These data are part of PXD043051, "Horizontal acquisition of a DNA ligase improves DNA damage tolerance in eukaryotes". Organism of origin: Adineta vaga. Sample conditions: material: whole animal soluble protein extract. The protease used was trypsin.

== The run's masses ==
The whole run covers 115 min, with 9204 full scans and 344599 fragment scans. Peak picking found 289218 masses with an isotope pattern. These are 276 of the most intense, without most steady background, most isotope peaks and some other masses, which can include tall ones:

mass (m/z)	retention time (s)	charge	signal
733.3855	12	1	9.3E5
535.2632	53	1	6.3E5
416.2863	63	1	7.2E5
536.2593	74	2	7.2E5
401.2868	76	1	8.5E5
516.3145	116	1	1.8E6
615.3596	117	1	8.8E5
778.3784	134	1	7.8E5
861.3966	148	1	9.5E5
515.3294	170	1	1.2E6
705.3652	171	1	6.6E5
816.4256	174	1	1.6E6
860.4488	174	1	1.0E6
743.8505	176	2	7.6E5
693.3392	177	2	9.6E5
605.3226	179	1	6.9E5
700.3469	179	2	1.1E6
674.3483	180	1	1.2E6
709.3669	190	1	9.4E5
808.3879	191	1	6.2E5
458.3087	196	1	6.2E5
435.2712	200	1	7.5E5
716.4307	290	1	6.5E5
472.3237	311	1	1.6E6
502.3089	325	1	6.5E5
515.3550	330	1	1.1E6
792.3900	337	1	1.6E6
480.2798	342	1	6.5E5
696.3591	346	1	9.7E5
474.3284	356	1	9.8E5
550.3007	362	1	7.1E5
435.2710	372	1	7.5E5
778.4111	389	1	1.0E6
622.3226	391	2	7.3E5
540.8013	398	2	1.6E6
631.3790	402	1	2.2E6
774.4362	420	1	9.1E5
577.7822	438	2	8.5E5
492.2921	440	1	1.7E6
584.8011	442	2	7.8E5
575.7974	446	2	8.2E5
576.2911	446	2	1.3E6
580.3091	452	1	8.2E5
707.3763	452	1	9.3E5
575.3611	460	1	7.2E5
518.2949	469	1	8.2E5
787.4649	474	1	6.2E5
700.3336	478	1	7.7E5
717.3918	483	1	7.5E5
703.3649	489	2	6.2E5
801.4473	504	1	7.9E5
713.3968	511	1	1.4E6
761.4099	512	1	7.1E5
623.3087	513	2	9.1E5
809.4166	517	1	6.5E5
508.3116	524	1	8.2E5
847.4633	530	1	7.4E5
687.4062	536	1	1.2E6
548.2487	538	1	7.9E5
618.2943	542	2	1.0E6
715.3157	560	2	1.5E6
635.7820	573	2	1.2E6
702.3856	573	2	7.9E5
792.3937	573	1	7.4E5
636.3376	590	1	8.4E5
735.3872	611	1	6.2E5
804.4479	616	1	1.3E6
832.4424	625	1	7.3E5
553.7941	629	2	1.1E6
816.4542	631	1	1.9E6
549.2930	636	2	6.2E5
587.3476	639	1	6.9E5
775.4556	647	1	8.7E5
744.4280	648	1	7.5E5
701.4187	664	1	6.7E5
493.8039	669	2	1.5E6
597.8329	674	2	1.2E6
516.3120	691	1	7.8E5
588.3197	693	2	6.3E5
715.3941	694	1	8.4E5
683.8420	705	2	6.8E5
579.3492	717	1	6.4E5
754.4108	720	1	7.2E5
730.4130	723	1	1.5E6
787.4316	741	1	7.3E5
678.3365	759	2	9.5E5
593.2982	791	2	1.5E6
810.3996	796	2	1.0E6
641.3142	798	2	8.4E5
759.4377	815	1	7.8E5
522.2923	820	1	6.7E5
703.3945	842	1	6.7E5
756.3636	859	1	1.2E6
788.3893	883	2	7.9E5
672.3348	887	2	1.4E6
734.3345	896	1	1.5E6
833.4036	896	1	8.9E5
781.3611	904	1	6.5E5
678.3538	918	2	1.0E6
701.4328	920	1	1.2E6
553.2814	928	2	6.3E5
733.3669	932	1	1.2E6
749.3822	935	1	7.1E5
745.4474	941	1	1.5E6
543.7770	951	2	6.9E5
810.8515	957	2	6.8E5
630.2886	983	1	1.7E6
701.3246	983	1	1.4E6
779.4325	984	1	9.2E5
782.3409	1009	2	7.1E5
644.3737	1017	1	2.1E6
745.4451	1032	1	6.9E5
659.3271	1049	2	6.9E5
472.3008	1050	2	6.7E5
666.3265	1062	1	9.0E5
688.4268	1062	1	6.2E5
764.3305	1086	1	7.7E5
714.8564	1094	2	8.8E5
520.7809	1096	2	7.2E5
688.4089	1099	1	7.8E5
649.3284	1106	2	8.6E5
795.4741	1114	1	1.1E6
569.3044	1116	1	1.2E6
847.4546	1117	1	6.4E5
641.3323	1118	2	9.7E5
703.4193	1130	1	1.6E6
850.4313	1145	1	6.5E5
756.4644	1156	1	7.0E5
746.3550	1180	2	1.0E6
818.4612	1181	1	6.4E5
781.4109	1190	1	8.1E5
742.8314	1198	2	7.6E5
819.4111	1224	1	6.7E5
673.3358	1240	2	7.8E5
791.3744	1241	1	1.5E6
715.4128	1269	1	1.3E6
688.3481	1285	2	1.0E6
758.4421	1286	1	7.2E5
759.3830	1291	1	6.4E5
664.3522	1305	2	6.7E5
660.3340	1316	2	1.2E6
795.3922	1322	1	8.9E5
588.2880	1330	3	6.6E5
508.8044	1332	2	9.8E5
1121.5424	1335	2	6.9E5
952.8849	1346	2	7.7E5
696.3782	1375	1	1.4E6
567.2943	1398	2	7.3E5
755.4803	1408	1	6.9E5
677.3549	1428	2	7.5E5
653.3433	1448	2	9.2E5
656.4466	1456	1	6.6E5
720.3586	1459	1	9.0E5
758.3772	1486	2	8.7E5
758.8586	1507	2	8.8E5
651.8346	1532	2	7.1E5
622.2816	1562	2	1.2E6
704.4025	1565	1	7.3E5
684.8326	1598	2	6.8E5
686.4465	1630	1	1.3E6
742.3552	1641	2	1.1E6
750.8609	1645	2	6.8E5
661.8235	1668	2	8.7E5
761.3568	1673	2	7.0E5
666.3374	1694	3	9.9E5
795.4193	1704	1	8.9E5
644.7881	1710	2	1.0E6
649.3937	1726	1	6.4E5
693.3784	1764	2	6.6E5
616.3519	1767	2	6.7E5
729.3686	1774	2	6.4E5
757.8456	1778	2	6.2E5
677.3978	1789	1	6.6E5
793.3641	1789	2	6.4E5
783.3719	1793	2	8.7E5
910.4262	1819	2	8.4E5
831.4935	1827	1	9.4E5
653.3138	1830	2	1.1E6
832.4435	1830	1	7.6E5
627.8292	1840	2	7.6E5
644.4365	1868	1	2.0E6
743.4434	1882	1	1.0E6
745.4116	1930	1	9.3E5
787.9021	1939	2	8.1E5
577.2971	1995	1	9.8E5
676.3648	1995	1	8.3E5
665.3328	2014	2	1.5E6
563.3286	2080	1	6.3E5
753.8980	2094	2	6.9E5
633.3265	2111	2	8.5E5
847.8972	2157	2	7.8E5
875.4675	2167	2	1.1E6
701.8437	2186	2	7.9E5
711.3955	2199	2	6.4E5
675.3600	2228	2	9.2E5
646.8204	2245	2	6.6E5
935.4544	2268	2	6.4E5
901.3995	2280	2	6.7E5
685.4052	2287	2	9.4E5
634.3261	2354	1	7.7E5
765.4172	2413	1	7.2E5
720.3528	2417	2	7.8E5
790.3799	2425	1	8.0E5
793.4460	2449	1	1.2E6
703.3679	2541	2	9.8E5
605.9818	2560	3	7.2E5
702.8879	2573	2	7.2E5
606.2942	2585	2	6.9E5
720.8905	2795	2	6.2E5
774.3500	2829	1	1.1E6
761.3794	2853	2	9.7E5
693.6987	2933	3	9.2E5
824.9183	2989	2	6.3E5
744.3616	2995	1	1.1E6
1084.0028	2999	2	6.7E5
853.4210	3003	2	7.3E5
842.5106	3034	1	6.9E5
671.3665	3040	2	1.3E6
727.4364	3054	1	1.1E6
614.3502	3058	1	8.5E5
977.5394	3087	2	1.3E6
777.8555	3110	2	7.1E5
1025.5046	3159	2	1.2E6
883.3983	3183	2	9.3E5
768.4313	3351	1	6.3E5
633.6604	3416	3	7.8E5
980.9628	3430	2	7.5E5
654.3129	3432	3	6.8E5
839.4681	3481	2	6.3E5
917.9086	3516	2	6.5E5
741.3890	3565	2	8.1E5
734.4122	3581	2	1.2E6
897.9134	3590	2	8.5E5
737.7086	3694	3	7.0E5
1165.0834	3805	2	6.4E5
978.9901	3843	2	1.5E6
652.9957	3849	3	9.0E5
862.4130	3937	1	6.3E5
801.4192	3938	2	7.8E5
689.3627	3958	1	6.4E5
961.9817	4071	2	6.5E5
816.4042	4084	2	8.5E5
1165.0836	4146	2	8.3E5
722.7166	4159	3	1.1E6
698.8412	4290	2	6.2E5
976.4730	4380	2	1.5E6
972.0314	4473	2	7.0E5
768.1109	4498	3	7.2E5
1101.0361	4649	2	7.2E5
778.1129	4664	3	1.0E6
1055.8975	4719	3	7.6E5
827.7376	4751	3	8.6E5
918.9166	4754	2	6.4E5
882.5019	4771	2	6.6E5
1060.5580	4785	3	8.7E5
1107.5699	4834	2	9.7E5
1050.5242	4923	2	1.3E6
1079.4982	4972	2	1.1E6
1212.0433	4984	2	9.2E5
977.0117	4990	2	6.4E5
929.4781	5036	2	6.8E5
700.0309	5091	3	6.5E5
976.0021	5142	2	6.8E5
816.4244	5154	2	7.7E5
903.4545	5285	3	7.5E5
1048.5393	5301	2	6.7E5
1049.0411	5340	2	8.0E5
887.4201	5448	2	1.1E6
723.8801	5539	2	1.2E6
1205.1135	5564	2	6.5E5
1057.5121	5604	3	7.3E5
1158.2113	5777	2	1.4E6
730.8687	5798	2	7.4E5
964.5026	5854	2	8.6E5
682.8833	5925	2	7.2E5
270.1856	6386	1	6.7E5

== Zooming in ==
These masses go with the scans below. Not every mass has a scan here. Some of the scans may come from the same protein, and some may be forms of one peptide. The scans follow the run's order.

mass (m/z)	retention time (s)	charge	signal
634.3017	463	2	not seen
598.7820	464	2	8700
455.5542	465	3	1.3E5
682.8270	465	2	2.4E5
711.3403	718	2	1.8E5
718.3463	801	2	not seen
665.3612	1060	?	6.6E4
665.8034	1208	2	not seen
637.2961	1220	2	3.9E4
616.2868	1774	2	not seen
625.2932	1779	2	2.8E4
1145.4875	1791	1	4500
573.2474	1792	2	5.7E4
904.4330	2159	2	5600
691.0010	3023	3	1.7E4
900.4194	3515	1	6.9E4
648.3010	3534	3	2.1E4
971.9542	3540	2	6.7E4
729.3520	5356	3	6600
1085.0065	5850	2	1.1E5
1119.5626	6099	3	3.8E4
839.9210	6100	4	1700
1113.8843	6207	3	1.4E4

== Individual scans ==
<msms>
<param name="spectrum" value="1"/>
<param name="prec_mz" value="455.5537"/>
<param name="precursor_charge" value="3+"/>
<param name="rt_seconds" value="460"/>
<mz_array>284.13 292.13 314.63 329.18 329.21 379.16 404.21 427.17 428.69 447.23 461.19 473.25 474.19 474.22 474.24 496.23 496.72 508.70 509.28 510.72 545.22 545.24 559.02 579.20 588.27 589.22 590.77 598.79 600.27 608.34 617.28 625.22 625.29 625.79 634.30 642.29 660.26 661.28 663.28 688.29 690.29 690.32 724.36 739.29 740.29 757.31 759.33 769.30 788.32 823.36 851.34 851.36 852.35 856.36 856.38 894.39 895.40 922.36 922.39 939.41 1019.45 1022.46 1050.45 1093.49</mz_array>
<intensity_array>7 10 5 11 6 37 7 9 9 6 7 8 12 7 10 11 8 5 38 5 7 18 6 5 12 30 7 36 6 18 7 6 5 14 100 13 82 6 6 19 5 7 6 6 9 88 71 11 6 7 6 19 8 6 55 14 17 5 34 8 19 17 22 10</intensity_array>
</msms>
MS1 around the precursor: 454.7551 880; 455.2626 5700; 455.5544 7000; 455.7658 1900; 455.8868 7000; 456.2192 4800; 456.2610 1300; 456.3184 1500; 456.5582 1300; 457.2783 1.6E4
Hits:
* PASRDDDVYQAK (prob. 99%)
Ions assigned:
y11++	634.30
b7+	757.31
b8+	856.38
y4+	509.28
b7++	379.16
y10++	598.79
b9+	1019.45
y5+	608.34
y11-NH3++	625.79
b6+	642.29
SRDD internal	474.19
y3-NH3+	329.18
YQ internal	292.13
b7-NH3+	740.29
b8++	428.69
b7-H2O+	739.29
y11-H2O++	625.29

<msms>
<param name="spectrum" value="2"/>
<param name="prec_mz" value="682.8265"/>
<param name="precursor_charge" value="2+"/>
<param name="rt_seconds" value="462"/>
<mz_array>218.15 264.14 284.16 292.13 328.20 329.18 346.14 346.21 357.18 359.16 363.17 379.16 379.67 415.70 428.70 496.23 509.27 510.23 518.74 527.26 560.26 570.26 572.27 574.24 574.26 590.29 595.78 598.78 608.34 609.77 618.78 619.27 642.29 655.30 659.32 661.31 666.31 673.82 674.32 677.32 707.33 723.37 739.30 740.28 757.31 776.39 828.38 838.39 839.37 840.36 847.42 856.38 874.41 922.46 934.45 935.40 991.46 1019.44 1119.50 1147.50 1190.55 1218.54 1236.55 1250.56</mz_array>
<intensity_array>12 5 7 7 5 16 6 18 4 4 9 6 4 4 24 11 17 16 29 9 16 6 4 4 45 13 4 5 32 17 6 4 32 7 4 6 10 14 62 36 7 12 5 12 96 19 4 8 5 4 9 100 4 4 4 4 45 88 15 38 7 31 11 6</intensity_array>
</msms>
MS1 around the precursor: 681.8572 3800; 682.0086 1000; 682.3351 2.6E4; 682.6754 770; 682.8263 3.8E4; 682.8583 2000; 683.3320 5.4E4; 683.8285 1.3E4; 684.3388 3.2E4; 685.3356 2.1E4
The same neutral mass as scan 1, at another charge and at about the same time. The peaks in common include scan 1's b7+, b7++, b8+, b8++, b9+, y4+, y5+ and y10++.
Hits:
* PASRDDDVYQAK (prob. 99%)
Ions assigned:
b8+	856.38
b7+	757.31
b9+	1019.44
prec-NH3++	674.32
b10++	574.26
b10+	1147.50
y5+	608.34
b6+	642.29
b11+	1218.54
b8++	428.70
y3+	346.21
y4+	509.27
b11++	609.77
b9++	510.23
y3-NH3+	329.18
a10+	1119.50
prec-H2O++	673.82
y2+	218.15
b7-NH3+	740.28
y6+	723.37
YQA internal	363.17
b5+	527.26
y7+	838.39
YQ internal	292.13
a11+	1190.55
y11-NH3+	1250.56
b7++	379.16
b7-H2O+	739.30
y10++	598.78
YQ-CO internal	264.14
y3-H2O+	328.20
a8+	828.38

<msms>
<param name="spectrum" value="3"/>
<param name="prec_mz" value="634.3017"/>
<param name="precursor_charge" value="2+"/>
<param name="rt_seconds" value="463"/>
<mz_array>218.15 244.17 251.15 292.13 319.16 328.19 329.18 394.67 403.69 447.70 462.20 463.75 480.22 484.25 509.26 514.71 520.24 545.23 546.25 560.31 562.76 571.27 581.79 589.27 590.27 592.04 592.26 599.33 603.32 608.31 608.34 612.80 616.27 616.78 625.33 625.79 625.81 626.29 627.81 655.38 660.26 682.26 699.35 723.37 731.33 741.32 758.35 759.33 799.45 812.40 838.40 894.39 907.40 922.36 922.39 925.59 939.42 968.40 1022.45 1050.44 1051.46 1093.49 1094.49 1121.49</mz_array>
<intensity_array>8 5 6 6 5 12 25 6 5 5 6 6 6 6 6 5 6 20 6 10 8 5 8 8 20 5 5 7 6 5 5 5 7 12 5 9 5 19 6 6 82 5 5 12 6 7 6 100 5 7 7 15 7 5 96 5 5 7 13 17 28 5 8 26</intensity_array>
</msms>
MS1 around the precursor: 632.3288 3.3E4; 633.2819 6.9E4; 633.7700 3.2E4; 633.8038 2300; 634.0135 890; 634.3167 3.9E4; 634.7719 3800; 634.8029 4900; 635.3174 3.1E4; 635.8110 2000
Relative to scan 2, this peptide measures about 97.05 Da lighter. Shared peaks include scan 2's y2+, y5+, y6+ and y7+. Shifted by that mass: that scan's b6+ to 545.23 (b5+ here), b7+ to 660.26 (b6+ here), b8+ to 759.33 (b7+ here), b9+ to 922.39 (b8+ here), b10+ to 1050.44 (b9+ here).
Hits:
* ASRDDDVYQAK (prob. 99%)
Ions assigned:
b7+	759.33
b8+	922.39
b6+	660.26
b10+	1121.49
y3-NH3+	329.18
b5+	545.23
y10-NH3++	590.27
b9+	1050.44
a8+	894.39
a9+	1022.45
y6+	723.37
prec-NH3++	625.79
y2+	218.15
b7-H2O+	741.32
y7+	838.40
a7+	731.33
y5+	608.34
a10+	1093.49

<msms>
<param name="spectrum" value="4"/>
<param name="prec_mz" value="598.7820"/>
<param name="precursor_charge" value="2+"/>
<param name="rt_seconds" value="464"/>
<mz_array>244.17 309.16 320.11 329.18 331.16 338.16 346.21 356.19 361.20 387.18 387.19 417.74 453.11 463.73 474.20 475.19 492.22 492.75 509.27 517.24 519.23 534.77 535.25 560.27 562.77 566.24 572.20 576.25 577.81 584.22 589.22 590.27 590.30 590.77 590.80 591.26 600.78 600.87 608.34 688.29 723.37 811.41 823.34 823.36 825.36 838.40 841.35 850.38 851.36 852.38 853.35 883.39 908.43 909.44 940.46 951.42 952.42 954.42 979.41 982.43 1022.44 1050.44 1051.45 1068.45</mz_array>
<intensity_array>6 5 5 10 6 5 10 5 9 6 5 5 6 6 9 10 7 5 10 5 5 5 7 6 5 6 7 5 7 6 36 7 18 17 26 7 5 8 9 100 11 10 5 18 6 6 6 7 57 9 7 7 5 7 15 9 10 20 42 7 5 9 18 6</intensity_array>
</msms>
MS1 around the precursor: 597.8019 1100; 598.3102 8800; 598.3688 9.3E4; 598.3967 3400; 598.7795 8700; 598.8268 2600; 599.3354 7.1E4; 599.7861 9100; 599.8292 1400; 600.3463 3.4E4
Against scan 3, the neutral mass is about 71.04 Da lighter. Recurring here: scan 3's y5+, y6+ and y7+. Moved by the same mass: scan 3's b5+ to 474.20 (b4+ here), b6+ to 589.22 (b5+ here), b7+ to 688.29 (b6+ here), b8+ to 851.36 (b7+ here), b9+ to 979.41 (b8+ here).
Hits:
* SRDDDVYQAK (prob. 99%)
Ions assigned:
b6+	688.29
b7+	851.36
b8+	979.41
b5+	589.22
a7+	823.36
y6+	723.37
y3-NH3+	329.18
y3+	346.21
a8+ M+1	952.42
y4+	509.27
y5+	608.34
a8+	951.42
b4+	474.20
b9+	1050.44
prec-NH3++	590.27
b5-NH3+	572.20
y7+	838.40

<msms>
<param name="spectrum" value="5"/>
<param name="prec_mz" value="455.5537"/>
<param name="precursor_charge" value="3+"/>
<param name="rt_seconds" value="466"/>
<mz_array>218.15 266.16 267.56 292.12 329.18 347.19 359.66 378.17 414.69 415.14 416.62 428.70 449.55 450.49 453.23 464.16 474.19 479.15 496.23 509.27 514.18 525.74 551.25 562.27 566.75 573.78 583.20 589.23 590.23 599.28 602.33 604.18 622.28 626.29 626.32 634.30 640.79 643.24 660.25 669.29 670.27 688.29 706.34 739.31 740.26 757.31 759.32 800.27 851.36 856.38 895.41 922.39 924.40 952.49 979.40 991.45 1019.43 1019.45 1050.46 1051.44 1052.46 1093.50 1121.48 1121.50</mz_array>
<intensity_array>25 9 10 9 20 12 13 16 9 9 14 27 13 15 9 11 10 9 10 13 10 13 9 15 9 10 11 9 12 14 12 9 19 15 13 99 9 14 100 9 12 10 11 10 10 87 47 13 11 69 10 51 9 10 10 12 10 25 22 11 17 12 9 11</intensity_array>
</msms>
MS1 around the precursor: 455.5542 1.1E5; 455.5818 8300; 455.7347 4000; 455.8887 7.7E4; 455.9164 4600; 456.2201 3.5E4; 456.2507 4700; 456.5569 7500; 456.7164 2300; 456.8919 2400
The same precursor as scan 1 and at about the same time. The peaks in common include that scan's b7+, b8+, b8++, b9+, y4+ and y11++.
Hits:
* PASRDDDVYQAK (prob. 90%)
Ions assigned:
y11++	634.30
b7+	757.31
b8+	856.38
b8++	428.70
y2+	218.15
b9+	1019.45
y3-NH3+	329.18
DVY internal	378.17
prec-H2O+++	449.55
y4+	509.27
a9+	991.45
y6-NH3+	706.34
b7-H2O+	739.31

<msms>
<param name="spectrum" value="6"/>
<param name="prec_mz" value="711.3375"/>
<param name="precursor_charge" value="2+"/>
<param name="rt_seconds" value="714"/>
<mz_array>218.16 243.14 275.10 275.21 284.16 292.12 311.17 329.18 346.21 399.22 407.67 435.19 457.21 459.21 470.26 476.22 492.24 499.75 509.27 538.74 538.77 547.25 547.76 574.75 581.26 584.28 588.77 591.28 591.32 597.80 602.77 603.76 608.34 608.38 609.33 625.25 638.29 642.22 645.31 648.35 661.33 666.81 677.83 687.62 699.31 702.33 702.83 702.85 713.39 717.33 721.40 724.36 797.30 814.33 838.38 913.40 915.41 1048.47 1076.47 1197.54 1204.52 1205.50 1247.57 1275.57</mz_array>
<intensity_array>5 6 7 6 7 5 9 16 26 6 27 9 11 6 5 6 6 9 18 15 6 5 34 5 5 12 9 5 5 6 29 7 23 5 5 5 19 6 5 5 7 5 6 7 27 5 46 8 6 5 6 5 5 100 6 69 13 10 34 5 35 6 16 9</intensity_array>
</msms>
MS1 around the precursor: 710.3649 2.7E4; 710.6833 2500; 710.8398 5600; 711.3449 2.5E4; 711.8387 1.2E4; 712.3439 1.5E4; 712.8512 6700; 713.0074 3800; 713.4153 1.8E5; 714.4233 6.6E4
Against scan 1, this peptide measures about 57.02 Da heavier. The peaks in common include that scan's y4+ and y5+. Shifted by that mass, divided by the ion's charge: scan 1's b6+ to 699.31, b7+ to 814.33, b7++ to 407.67, b8+ to 913.40, b8++ to 457.21.
Hits:
* (cam)-PASRDDDVYQAK (prob. 60%)
* PASRD(cam)DDVYQAK (prob. 10%)
Ions assigned (best match):
b7+	814.33
b8+	913.40
prec-NH3++	702.83
b10+	1204.52
b9+	1076.47
b10++	602.77
b6+	699.31
b7++	407.67
y3+	346.21
y5+	608.34
b11++	638.29
y4+	509.27
y3-NH3+	329.18
a11+	1247.57
b9++	538.74
b5+	584.28
b8++	457.21
a9+	1048.47
b11+	1275.57
y4-NH3+	492.24
y7+	838.38
y5-NH3+	591.32
b7-NH3+	797.30
prec-H2O++	702.33

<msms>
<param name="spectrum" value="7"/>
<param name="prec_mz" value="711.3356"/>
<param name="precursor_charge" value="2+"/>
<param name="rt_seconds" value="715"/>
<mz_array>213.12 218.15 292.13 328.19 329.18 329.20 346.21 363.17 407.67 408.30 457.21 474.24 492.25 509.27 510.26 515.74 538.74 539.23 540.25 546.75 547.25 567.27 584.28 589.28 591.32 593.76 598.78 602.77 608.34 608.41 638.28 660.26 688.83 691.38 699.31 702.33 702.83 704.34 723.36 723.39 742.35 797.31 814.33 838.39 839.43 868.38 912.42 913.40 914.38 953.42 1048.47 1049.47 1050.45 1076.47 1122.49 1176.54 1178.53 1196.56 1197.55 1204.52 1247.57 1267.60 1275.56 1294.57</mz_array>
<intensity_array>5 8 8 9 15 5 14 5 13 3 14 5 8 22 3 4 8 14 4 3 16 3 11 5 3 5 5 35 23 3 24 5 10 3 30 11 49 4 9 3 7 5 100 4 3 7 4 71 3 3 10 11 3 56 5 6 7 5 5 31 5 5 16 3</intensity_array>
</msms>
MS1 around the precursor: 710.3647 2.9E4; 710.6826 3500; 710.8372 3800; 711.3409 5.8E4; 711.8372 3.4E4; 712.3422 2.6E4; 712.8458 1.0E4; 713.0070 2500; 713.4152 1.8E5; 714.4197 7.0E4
Against scan 1, the neutral mass is about 57.02 Da heavier. Recurring here: scan 1's y4+, y5+ and y10++. Moved by the same mass, divided by the ion's charge: that scan's b6+ to 699.31, b7+ to 814.33, b7++ to 407.67, b8+ to 913.40, b8++ to 457.21.
Hits:
* (cam)-PASRDDDVYQAK (prob. 90%)
Ions assigned:
b7+	814.33
b8+	913.40
b9+	1076.47
prec-NH3++	702.83
b10++	602.77
b10+	1204.52
b6+	699.31
b11++	638.28
y5+	608.34
y4+	509.27
b11+	1275.56
y3-NH3+	329.18
y3+	346.21
b8++	457.21
b7++	407.67
prec-H2O++	702.33
a9+ M+1	1049.47
b5+	584.28
a9+	1048.47
y6+	723.36
y4-NH3+	492.25
y2+	218.15
YQ internal	292.13
b9++	538.74
b7-NH3+	797.31
y10+ M+1	1197.55
y10++	598.78
y10+	1196.56
y11+	1267.60
b10-H2O++	593.76
YQA internal	363.17
a11+	1247.57
y7+	838.39
y8+	953.42
y9-NH3++	546.75
y5-NH3+	591.32

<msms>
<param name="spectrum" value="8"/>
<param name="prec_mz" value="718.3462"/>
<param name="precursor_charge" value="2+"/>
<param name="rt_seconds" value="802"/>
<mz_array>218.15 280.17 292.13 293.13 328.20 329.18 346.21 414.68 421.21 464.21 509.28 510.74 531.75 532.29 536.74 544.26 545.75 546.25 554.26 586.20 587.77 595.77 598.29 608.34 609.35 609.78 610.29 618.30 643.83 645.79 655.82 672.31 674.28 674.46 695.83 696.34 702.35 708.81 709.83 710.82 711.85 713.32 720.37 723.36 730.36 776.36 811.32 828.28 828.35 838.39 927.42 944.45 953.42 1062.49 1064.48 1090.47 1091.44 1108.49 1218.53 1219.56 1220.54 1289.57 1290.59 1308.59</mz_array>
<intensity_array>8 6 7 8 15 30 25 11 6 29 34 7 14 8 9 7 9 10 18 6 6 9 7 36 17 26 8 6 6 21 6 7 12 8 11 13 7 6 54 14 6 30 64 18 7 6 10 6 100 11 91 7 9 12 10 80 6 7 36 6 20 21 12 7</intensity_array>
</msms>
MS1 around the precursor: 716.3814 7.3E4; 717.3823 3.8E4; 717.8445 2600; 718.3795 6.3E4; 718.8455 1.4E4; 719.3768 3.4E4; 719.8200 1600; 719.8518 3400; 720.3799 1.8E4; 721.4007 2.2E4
Hits:
* (cam)-PATRDDDVYQAK (prob. 70%)
Ions assigned:
b7+	828.35
b8+	927.42
b9+	1090.47
prec-NH3++	709.83
b10+	1218.53
y5+	608.34
y4+	509.28
b6+	713.32
y3-NH3+	329.18
b8++	464.21
b10++	609.78
y3+	346.21
b11+	1289.57
y6+	723.36
y3-H2O+	328.20
a9+	1062.49
y7+	838.39
b7++	414.68
b7-NH3+	811.32
b9++ M+1	546.25
b9++	545.75
b9-H2O++	536.74
y8+	953.42
y2+	218.15
b5+	598.29
YQ internal	292.13

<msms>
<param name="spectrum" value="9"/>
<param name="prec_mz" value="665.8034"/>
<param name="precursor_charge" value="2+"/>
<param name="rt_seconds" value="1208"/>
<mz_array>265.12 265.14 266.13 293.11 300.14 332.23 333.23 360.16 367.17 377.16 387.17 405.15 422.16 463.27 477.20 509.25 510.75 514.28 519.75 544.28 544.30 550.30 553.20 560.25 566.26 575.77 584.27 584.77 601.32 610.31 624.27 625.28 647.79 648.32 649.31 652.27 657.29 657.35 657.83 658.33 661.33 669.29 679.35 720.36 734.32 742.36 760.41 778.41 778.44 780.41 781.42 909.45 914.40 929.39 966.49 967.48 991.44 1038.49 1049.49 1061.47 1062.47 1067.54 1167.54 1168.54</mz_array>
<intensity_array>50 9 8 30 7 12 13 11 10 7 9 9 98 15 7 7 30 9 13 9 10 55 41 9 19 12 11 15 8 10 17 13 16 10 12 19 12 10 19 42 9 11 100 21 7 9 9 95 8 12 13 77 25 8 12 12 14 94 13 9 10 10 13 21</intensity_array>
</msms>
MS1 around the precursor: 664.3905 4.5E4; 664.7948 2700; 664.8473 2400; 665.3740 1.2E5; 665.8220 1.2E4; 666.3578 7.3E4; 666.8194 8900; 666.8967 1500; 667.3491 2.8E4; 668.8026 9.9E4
Hits:
* YEEMVESMK(cam)K (prob. 70%)
* YEEMVESMKK(cam) (prob. 5%)
Ions assigned (best match):
y5+	679.35
b3+	422.16
y6+	778.41
y8+	1038.49
y7+	909.45
y4+	550.30
a2+	265.12
b4+	553.20
b2+	293.11
y8-H2O++	510.75
b5+	652.27
a5+	624.27
y9++ M+1	584.77
y3+	463.27
y8++	519.75
y9+	1167.54
y2+	332.23
prec-NH3++	657.29
y9++	584.27
y6-H2O+	760.41
y5-H2O+	661.33

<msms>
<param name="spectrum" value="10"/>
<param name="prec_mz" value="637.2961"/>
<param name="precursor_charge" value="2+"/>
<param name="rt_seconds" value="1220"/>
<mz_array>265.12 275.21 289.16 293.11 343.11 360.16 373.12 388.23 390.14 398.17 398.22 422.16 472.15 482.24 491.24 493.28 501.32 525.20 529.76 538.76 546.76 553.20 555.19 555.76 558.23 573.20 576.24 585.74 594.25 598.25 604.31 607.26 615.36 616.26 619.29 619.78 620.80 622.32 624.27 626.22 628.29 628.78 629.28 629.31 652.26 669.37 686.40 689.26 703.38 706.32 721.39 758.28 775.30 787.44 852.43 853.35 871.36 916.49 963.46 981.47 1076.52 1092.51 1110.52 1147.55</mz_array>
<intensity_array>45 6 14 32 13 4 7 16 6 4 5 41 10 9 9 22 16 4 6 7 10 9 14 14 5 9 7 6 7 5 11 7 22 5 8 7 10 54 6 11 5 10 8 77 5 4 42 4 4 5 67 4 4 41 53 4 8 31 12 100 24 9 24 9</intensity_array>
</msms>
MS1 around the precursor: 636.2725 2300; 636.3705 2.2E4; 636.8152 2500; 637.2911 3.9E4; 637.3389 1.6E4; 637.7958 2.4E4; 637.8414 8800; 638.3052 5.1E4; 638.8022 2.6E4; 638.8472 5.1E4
Hits:
* YEEMVESMKK (prob. 99%)
Ions assigned:
y8+	981.47
y6+	721.39
y5+	622.32
y7+	852.43
a2+	265.12
b3+	422.16
b2+	293.11
y9+	1110.52
y4+	493.28
y9++	555.76
y8-H2O+	963.46
y5-H2O+	604.31
prec-NH3++	628.78
y9-H2O++	546.76
b4+	553.20
y8++	491.24
y9-H2O+	1092.51
y8-H2O++	482.24
y2+	275.21
a5+	624.27
EEM internal	390.14
b5+	652.26
prec-H2O++	628.29
EMV internal	360.16
y6-H2O+	703.38
a4+	525.20

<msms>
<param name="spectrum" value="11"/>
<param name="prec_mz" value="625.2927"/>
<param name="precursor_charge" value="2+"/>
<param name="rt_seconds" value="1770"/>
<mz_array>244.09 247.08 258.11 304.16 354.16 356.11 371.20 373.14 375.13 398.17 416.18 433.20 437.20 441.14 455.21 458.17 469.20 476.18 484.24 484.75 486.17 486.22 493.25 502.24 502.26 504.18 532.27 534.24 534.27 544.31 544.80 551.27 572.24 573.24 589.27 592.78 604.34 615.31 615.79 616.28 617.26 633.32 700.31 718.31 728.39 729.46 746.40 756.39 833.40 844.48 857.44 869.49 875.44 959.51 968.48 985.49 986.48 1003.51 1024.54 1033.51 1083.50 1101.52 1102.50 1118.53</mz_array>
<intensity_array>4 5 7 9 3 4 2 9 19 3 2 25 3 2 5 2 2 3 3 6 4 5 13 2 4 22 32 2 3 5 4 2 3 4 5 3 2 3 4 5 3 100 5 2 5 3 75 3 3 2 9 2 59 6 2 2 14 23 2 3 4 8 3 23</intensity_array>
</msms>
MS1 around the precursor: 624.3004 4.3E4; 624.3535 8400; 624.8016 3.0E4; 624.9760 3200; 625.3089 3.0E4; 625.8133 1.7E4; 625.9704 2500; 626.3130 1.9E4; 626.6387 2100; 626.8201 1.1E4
Hits:
* MDQELTVEER (prob. 99%)
Ions assigned:
y5+	633.32
y6+	746.40
y7+	875.44
y4+	532.27
y3+	433.20
y9+	1118.53
y8+	1003.51
b4+	504.18
b3+	375.13
y8-NH3+	986.48
y8-H2O++	493.25
y7-H2O+	857.44
y2+	304.16
DQE internal	373.14
y9-NH3+	1101.52
QE internal	258.11
y6-H2O+	728.39
a5+	589.27
b2+	247.08
prec-H2O++	616.28
DQEL internal	486.22
y8++	502.26
b4-H2O+	486.17
DQ internal	244.09
b5+	617.26
y5-H2O+	615.31
a4+	476.18
QEL internal	371.20
b6+	718.31
y3-NH3+	416.18
y8-H2O+	985.49

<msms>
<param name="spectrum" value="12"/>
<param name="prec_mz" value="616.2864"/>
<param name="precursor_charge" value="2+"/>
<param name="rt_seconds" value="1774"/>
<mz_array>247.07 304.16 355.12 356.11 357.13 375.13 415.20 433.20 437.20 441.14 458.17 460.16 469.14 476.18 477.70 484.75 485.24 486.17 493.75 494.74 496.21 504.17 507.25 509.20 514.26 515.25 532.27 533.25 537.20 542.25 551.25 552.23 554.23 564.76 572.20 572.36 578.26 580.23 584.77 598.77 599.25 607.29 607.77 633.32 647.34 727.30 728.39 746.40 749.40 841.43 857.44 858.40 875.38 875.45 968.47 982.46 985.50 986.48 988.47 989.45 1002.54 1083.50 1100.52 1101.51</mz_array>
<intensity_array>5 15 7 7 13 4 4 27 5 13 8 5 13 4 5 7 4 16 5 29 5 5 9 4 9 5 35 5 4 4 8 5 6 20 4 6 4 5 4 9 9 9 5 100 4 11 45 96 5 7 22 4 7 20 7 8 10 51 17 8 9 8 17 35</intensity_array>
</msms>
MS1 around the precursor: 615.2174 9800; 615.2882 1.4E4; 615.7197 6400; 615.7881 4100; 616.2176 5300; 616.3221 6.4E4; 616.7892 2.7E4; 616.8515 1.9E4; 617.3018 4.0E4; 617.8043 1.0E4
Hits:
* MDQE(-h2o)LTVEER (prob. 50%)
* MD(-h2o)QELTVEER (prob. 35%)
Ions assigned (best match):
y5+	633.32
y6+	746.40
y6-H2O+	728.39
y4+	532.27
y3+	433.20
y7+	857.44
y9+	1100.52
b4+	486.17
y2+	304.16
b4-NH3+	469.14
b3-H2O+	357.13
y8+	985.50
y4-H2O+	514.26
b5+	599.25
y9-NH3+	1083.50
a4+	458.17
DQE(-h2o) internal	355.12
y8-NH3+	968.47
b2+	247.07
prec-NH3++	607.77
y4-NH3+	515.25
y9-NH3++	542.25
b3+	375.13
y3-H2O+	415.20

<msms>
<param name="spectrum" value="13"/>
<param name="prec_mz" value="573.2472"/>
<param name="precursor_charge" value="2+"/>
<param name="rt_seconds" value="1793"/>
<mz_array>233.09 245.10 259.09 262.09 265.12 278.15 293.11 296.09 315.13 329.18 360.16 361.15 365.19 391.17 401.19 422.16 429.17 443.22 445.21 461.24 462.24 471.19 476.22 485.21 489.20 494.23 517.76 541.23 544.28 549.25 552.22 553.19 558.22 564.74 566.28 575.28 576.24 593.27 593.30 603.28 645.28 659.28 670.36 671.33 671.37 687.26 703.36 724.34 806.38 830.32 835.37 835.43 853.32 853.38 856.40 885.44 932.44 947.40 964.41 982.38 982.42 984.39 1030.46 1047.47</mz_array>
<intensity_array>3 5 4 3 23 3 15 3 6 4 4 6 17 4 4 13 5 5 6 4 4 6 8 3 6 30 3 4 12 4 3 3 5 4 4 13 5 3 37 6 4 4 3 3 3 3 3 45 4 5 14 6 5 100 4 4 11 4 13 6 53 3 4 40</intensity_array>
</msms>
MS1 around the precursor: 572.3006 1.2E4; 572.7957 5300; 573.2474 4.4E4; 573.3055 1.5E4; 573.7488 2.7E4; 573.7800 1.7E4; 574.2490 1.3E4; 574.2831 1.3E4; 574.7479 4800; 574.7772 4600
Compared with scan 10, this peptide measures about 128.10 Da lighter. Recurring here: that scan's b2+, b3+ and b4+. Moved by the same mass: scan 10's y4+ to 365.19 (y3+ here), y5+ to 494.23 (y4+ here), y6+ to 593.30 (y5+ here), y7+ to 724.34 (y6+ here), y8+ to 853.38 (y7+ here).
Hits:
* YEEMVESMK (prob. 99%)
Ions assigned:
y7+	853.38
y8+	982.42
y6+	724.34
y5+	593.30
y4+	494.23
a2+	265.12
y3+	365.19
b2+	293.11
y7-H2O+	835.37
b3+	422.16
y8-H2O+	964.41
y5-H2O+	575.28
y4-H2O+	476.22
EEMV internal	489.20
EMV internal	360.16
prec-NH3++	564.74
EE internal	259.09
b4+	553.19
y2+	278.15

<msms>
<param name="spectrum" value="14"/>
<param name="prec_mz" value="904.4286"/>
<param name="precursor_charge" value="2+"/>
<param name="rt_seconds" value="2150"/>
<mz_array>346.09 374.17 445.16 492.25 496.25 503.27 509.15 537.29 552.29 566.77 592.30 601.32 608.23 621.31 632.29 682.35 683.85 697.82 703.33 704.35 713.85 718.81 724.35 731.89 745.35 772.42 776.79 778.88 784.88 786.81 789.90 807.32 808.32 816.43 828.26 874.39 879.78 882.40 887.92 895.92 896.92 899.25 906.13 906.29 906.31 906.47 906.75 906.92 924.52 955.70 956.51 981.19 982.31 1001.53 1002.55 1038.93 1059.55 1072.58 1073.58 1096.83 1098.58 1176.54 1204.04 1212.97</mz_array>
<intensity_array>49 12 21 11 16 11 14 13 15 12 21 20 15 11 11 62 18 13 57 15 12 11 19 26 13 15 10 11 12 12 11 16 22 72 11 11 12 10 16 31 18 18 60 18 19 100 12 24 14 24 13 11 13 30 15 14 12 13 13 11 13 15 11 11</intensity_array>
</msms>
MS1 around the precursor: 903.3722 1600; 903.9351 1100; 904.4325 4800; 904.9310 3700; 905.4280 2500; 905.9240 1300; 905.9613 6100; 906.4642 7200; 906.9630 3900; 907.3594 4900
Hits:
* DDDVYQAK(cam)LAEQAER (prob. 90%)
Ions assigned:
y7+	816.43
y11++	682.35
y6+	703.33
b3+	346.09
prec-NH3++	895.92
y8+	1001.53
y12++	731.89
y10-NH3++	592.30
b4+	445.16
b7+	807.32
b10+	1176.54
b5+	608.23
y9+ M+1	1073.58
y9+	1072.58
y5+	632.29

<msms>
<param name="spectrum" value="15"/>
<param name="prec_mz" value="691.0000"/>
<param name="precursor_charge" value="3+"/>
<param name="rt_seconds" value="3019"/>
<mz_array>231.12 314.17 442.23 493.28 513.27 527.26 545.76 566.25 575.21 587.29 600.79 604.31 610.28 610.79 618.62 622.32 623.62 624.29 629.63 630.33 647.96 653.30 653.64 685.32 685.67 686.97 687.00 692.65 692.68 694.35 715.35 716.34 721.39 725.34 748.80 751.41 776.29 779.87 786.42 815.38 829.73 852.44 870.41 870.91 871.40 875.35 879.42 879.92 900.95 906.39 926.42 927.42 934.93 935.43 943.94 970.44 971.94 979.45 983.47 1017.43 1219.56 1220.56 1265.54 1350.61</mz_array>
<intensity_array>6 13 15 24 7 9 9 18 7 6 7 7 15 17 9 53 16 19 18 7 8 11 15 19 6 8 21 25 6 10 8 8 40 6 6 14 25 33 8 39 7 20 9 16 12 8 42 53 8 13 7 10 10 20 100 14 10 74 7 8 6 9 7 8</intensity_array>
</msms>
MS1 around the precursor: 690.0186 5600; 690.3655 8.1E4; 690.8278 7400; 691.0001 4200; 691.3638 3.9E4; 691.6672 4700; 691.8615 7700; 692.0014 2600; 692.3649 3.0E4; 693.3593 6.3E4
Compared with scan 10, this peptide measures about 797.40 Da heavier. Shared peaks include scan 10's y4+, y5+, y6+ and y7+. Moved by the same mass: that scan's b3+ to 1219.56 (b10+ here), b4+ to 1350.61 (b11+ here).
Hits:
* LAEQAERYEEMVESMKK (prob. 99%)
Ions assigned:
y15++	943.94
y16++	979.45
y14++ M+1	879.92
y5+	622.32
y14++	879.42
y6+	721.39
y13++	815.38
y12++	779.87
y4+	493.28
y7+	852.44
y15-NH3++	935.43
prec-NH3+++	685.32
y15+++	629.63
b10++ M+1	610.79
y14-NH3++	870.91
b4+	442.23
b10++	610.28
y16-H2O++	970.44
b3+	314.17
y15-H2O++	934.93
b9++	545.76
y14-H2O++	870.41
b12-H2O++	716.34
b11+	1350.61
y11++	715.35
y5-H2O+	604.31
b5+	513.27
b10+	1219.56
b12++	725.34

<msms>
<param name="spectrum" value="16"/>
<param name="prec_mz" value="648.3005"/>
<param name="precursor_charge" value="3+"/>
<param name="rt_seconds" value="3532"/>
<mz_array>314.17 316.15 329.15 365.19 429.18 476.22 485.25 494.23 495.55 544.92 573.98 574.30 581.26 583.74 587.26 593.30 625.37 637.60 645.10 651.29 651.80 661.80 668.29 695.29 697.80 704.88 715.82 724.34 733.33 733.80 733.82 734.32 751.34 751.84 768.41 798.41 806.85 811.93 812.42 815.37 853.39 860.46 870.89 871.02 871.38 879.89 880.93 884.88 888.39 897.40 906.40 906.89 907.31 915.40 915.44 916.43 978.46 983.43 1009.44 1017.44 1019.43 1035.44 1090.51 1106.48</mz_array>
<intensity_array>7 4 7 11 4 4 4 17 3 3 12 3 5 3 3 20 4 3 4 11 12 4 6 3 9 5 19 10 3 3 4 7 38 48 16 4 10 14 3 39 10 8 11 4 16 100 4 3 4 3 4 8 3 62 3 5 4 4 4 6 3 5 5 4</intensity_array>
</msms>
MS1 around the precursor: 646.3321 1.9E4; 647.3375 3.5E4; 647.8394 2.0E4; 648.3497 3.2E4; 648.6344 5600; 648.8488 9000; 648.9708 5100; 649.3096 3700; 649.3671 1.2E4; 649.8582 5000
Compared with scan 15, this peptide measures about 128.10 Da lighter. Recurring here: scan 15's b3+. Shifted by that mass, divided by the ion's charge: scan 15's y4+ to 365.19 (y3+ here), y5+ to 494.23 (y4+ here), y6+ to 593.30 (y5+ here), y7+ to 724.34 (y6+ here), y11++ to 651.29 (y10++ here).
Hits:
* LAEQAERYEEMVESMK (prob. 99%)
Ions assigned:
y14++	879.89
y15++	915.40
y12++ M+1	751.84
y13++	815.37
y12++	751.34
y5+	593.30
y11++	715.82
y4+	494.23
y14-NH3++	871.38
y14-H2O++	870.89
y3+	365.19
y10++	651.29
y13-NH3++	806.85
y6+	724.34
y7+	853.39
y15-NH3++	906.89
AEQ internal	329.15
b3+	314.17
b9+	1090.51
QAER internal	485.25
y4-H2O+	476.22
y15-H2O++	906.40
VES internal	316.15
b7+	798.41

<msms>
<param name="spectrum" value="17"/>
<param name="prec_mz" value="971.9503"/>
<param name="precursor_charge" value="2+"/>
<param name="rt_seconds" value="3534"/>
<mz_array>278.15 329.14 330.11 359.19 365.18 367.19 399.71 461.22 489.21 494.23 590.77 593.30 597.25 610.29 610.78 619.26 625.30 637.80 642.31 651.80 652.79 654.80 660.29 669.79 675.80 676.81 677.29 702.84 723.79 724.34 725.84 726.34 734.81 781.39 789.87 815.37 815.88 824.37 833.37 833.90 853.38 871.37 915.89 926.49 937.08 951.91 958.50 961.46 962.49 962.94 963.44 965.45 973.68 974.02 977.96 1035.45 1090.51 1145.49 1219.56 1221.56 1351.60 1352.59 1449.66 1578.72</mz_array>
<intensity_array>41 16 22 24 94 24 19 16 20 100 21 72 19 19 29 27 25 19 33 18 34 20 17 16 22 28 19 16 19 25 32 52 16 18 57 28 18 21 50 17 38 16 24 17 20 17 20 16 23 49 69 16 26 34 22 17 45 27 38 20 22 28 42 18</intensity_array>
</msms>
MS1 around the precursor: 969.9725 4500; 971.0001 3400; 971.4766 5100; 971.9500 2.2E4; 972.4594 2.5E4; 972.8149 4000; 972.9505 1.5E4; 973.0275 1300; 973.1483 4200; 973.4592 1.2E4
Same neutral mass as scan 16, at another charge and at about the same time. The peaks in common include that scan's b9+, y3+, y4+, y5+, y6+, y7+ and y13++.
Hits:
* LAEQAERYEEMVESMK (prob. 99%)
Ions assigned:
y4+	494.23
y3+	365.18
y5+	593.30
prec-NH3++	963.44
b13++	789.87
b14++	833.37
prec-H2O++	962.94
b9+	1090.51
b12+	1449.66
y2+	278.15
y7+	853.38
b10+	1219.56
b6+	642.31
y13++	815.37
y9+	1145.49
y6+	724.34
b11++	675.80
b14-H2O++	824.37
b10++	610.29
b7-NH3+	781.39
b13+	1578.72
b8+	961.46
y14-NH3++	871.37

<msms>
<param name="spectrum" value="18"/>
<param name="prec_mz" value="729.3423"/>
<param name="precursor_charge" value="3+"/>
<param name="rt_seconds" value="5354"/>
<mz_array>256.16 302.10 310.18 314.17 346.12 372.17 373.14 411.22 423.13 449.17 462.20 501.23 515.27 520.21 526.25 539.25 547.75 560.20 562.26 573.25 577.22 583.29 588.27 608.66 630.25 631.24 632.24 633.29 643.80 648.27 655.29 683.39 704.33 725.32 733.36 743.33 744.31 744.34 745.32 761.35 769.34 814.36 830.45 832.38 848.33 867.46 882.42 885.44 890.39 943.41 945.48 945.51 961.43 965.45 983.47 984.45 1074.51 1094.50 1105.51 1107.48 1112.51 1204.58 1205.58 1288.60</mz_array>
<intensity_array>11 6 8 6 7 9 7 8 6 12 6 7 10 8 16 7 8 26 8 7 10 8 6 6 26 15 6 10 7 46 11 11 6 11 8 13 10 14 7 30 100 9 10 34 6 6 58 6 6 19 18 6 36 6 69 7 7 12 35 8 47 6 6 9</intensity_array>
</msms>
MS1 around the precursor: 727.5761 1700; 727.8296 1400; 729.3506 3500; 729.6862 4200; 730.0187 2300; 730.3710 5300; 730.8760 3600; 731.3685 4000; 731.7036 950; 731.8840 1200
Hits:
* QAFDDAIAELETLNEDTYK (prob. 99%)
Ions assigned:
y6+	769.34
y8+	983.47
y7+	882.42
y9+	1112.51
b6+	648.27
b9+	961.43
b8+	832.38
b7+	761.35
b5-NH3+	560.20
b6-H2O+	630.25
b9-H2O+	943.41
y4+	526.25
b6-NH3+	631.24
b7-H2O+	743.33
AFDD internal	449.17
y9-H2O+	1094.50
y5+	655.29
b5+	577.22
b7-NH3+	744.31
b8-H2O+	814.36
ELE internal	372.17
y9-H2O++	547.75
y2+	310.18
y3+	411.22
b10+	1074.51
y12-H2O++	704.33
b4+	462.20
DDA internal	302.10
y8-H2O+	965.45

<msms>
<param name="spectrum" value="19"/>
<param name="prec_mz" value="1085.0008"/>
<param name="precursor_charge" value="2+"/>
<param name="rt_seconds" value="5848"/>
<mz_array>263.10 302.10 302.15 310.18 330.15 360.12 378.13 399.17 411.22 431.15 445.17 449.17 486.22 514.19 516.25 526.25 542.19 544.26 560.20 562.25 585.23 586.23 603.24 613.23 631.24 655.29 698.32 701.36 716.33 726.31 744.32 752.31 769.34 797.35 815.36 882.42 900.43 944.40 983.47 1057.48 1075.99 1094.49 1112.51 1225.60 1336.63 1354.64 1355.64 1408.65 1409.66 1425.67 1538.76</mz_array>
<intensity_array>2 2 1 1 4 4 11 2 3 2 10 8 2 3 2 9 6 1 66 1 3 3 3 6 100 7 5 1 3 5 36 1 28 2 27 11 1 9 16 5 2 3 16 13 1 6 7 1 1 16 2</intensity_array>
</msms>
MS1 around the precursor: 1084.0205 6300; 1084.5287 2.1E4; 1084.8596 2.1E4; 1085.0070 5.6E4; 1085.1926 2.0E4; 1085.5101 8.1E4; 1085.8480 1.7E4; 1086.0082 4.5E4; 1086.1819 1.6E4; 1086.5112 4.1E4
Compared with scan 18, this peptide measures about 17.02 Da lighter. Shared peaks include scan 18's y2+, y3+, y4+, y5+, y6+, y7+, y8+ and y9+. Shifted by that mass: that scan's b4+ to 445.17, b5+ to 560.20, b6+ to 631.24, b7+ to 744.32, b8+ to 815.36.
Hits:
* (pyro)-QAFDDAIAELETLNEDTYK (prob. 99%)
Ions assigned:
b6+	631.24
b5+	560.20
b7+	744.32
y6+	769.34
b8+	815.36
y9+	1112.51
y8+	983.47
y12+	1425.67
y10+	1225.60
FDD internal	378.13
y7+	882.42
b4+	445.17
b9+	944.40
y4+	526.25
AFDD internal	449.17
y5+	655.29
y11+ M+1	1355.64
b6-H2O+	613.23
b5-H2O+	542.19
y11+	1354.64
b7-H2O+	726.31
b10+	1057.48
b3+	330.15
a7+	716.33
a6+	603.24
y3+	411.22
y9-H2O+	1094.49
y13+	1538.76
b8-H2O+	797.35
DDA internal	302.10
prec-H2O++	1075.99
FD internal	263.10
y12-NH3+ M+1	1409.66
a3+	302.15
y12-NH3+	1408.65
y6-NH3+	752.31
y2+	310.18
y11-H2O+	1336.63

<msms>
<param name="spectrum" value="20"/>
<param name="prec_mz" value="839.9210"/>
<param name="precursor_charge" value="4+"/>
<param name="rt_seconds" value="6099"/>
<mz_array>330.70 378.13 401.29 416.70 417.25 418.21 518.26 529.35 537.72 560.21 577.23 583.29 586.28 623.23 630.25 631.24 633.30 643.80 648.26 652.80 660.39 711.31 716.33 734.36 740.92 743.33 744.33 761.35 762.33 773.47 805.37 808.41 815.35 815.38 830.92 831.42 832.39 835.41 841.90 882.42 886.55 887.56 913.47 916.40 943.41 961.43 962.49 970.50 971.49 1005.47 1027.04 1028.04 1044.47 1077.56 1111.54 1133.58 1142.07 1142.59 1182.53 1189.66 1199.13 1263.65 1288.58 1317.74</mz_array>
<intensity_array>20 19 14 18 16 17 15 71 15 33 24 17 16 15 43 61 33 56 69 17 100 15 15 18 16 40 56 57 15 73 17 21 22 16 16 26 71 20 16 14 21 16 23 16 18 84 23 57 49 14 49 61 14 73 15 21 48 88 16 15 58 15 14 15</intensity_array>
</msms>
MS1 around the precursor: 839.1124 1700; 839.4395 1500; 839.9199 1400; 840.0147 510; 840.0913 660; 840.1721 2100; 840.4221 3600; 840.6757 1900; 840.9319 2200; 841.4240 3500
Compared with scan 18, this peptide measures about 1170.65 Da heavier. Shared peaks include that scan's b5+, b6+, b7+, b8+ and b9+.
Hits:
* QAFDDAIAELETLNEDTYKDSTLIMQLLR (prob. 99%)
Ions assigned:
y5+	660.39
y19++ M+1	1142.59
b9+	961.43
y18++	1077.56
y6+	773.47
y4+	529.35
b8+	832.39
b6+	648.26
b6-NH3+	631.24
y16++	970.50
b7+	761.35
b7-NH3+	744.33
y17++	1027.04
y19++	1142.07
b6-H2O+	630.25
b7-H2O+	743.33
b5+	577.23
y15++	913.47
b8-NH3+	815.35
y19-NH3++	1133.58
y7+	886.55
y5++	330.70
prec-H2O++++	835.41
FDD internal	378.13
b9-H2O+	943.41
y12++	740.92
y11+	1317.74
y10+	1189.66
y3+	401.29

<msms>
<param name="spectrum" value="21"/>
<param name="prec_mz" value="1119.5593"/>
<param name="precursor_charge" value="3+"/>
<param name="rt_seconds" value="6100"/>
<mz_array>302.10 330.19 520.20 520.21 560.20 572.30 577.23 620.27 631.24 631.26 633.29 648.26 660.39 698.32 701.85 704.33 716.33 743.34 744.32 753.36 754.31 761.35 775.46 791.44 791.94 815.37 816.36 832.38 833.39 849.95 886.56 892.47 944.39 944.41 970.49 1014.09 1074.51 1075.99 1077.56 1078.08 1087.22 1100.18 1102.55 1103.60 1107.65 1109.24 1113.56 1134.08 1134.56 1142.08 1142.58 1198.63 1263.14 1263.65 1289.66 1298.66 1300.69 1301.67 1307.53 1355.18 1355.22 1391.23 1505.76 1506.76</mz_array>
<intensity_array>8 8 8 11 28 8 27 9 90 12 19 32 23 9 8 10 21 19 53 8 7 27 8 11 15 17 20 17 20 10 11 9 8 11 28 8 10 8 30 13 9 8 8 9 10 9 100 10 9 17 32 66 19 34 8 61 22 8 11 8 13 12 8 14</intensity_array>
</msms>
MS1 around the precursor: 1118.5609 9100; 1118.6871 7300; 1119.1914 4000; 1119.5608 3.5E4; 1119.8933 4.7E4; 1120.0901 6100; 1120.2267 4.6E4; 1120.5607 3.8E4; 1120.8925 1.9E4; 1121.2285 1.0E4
The same neutral mass as scan 20, in a different charge state and at about the same time. Shared peaks include scan 20's b6+, b7+, b8+, y5+, y7+, y16++, y18++ and y19++.
Hits:
* QAFDDAIAELETLNEDTYKDSTLIMQLLR (prob. 90%)
Ions assigned:
prec-H2O+++	1113.56
b6-NH3+	631.24
y20++	1198.63
y22++	1298.66
b7-NH3+	744.32
y21++ M+1	1263.65
y19++ M+1	1142.58
b6+	648.26
y18++	1077.56
b5-NH3+	560.20
y16++	970.49
b7+	761.35
b5+	577.23
y5+	660.39
b7-H2O+	743.34
y21++	1263.14
y19++	1142.08
b8-NH3+	815.37
b8+	832.38
y13++ M+1	791.94
y23++	1355.22
y7+	886.56
y13++	791.44
b10+	1074.51
a6+	620.27
DDA internal	302.10
y26++	1505.76
y22-H2O++	1289.66
b9-NH3+	944.39
b19-NH3++	1075.99

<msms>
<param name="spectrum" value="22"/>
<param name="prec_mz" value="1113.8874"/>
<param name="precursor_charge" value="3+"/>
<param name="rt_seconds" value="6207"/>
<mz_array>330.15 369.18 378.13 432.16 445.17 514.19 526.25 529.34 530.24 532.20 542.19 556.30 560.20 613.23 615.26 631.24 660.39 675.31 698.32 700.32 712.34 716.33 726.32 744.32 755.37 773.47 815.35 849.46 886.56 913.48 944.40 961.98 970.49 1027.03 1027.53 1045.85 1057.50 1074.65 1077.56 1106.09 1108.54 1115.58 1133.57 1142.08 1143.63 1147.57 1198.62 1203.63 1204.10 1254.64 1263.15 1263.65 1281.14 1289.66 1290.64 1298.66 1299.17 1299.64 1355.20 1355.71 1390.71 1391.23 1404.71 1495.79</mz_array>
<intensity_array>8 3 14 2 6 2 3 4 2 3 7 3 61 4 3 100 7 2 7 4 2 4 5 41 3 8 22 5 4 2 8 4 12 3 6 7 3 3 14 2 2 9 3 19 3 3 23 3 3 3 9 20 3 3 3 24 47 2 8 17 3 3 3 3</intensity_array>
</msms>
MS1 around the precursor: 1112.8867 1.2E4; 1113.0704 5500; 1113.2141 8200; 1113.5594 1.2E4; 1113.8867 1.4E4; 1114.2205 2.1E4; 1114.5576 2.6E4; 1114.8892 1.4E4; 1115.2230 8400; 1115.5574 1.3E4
Relative to scan 20, this peptide measures about 17.01 Da lighter. Recurring here: scan 20's y5+, y6+, y7+, y15++, y16++, y17++, y18++ and y19++. Moved by the same mass: scan 20's b6+ to 631.24, b7+ to 744.32, b8+ to 815.35, b9+ to 944.40.
Hits:
* (pyro)-QAFDDAIAELETLNEDTYKDSTLIMQLLR (prob. 99%)
Ions assigned:
b6+	631.24
b5+	560.20
y22++ M+1	1299.17
b7+	744.32
y22++	1298.66
y20++	1198.62
b8+	815.35
y21++ M+1	1263.65
y19++	1142.08
y23++ M+1	1355.71
y18++	1077.56
FDD internal	378.13
y16++	970.49
y21++	1263.15
y6+	773.47
y23++	1355.20
b9+	944.40
b3+	330.15
b5-H2O+	542.19
y5+	660.39
y17++ M+1	1027.53
b4+	445.17
b7-H2O+	726.32
a7+	716.33
b6-H2O+	613.23
y4+	529.34
y16-NH3++	961.98
y7+	886.56
y17++	1027.03
y19-NH3++	1133.57
b10+	1057.50
y22-H2O++	1289.66
y9+	1074.65
y24++	1390.71
y21-NH3++	1254.64
a5+	532.20
y15++	913.48

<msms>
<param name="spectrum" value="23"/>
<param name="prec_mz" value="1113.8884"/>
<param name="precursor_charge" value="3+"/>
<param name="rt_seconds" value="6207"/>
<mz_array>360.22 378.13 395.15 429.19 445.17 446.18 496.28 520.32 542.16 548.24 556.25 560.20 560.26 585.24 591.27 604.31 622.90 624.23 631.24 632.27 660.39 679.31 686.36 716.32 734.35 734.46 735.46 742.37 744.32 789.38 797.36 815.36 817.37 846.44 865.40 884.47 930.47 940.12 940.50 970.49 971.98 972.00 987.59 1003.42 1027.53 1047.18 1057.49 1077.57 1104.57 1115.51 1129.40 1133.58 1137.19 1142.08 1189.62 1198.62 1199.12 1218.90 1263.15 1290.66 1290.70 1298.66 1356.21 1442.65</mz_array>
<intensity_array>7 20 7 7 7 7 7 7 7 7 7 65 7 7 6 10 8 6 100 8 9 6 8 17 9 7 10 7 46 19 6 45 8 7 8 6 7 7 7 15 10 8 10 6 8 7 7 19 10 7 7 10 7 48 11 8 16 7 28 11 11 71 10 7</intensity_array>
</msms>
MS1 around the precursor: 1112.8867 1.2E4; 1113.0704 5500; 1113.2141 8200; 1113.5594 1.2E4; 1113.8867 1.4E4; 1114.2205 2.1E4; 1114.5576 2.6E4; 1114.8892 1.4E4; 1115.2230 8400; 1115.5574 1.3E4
Same precursor as scan 22 and at about the same time. Recurring here: that scan's b10+, y5+, y16++, y18++, y19++, y20++, y21++ and y22++.
Hits:
* (pyro)-QAFDDAIAELETLNEDTYKDSTLIMQLLR (prob. 90%)
Ions assigned:
b6+	631.24
y22++	1298.66
b5+	560.20
y19++	1142.08
b7+	744.32
b8+	815.36
y21++	1263.15
FDD internal	378.13
y18++	1077.57
y20++ M+1	1199.12
y16++	970.49
y20-H2O++	1189.62
y19-NH3++	1133.58
y8+	987.59
y5+	660.39
y20++	1198.62
b4+	445.17
b10+	1057.49
b8-H2O+	797.36

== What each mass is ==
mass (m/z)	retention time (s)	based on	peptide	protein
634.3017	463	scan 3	ASRDDDVYQAK	14-3-3 protein epsilon (A0A815H153)
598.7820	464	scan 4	SRDDDVYQAK	14-3-3 protein epsilon (A0A815H153)
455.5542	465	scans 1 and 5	PASRDDDVYQAK	14-3-3 protein epsilon (A0A815H153)
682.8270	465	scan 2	PASRDDDVYQAK	14-3-3 protein epsilon (A0A815H153)
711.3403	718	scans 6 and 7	(cam)-PASRDDDVYQAK	14-3-3 protein epsilon (A0A815H153)
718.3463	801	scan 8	(cam)-PATRDDDVYQAK (uncertain)	a variant or close relative of 14-3-3 protein epsilon (A0A815H153), if the peptide is right
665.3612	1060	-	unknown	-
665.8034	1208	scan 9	YEEMVESMK(cam)K (uncertain)	14-3-3 protein epsilon (A0A815H153), if the peptide is right
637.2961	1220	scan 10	YEEMVESMKK	14-3-3 protein epsilon (A0A815H153)
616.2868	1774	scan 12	MDQE(-h2o)LTVEER (only a guess)	14-3-3 protein epsilon (A0A815H153), if the peptide is right
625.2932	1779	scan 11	MDQELTVEER	14-3-3 protein epsilon (A0A815H153)
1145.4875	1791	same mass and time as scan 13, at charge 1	YEEMVESMK	14-3-3 protein epsilon (A0A815H153)
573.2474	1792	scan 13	YEEMVESMK	14-3-3 protein epsilon (A0A815H153)
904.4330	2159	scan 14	DDDVYQAK(cam)LAEQAER	14-3-3 protein epsilon (A0A815H153)
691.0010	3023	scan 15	LAEQAERYEEMVESMKK	14-3-3 protein epsilon (A0A815H153)
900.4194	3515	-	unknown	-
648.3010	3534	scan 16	LAEQAERYEEMVESMK	14-3-3 protein epsilon (A0A815H153)
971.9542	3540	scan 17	LAEQAERYEEMVESMK	14-3-3 protein epsilon (A0A815H153)
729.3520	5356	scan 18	QAFDDAIAELETLNEDTYK	a variant or close relative of 14-3-3 protein epsilon (A0A815H153)
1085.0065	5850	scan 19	(pyro)-QAFDDAIAELETLNEDTYK	a variant or close relative of 14-3-3 protein epsilon (A0A815H153)
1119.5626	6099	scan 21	QAFDDAIAELETLNEDTYKDSTLIMQLLR	a variant or close relative of 14-3-3 protein epsilon (A0A815H153)
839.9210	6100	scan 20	QAFDDAIAELETLNEDTYKDSTLIMQLLR	a variant or close relative of 14-3-3 protein epsilon (A0A815H153)
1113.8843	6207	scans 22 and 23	(pyro)-QAFDDAIAELETLNEDTYKDSTLIMQLLR	a variant or close relative of 14-3-3 protein epsilon (A0A815H153)

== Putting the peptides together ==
- Scans 1, 2, 3, 4, 5, 7, 10, 11, 13, 14, 15, 16, 17, 18, 19, 20, 21, 22 and 23: 11 peptides of 14-3-3 protein epsilon (EDS130_LOCUS19918, A0A815H153, Adineta ricciae) or of its close relatives. Scans 6, 8, 9 and 12 may belong here too.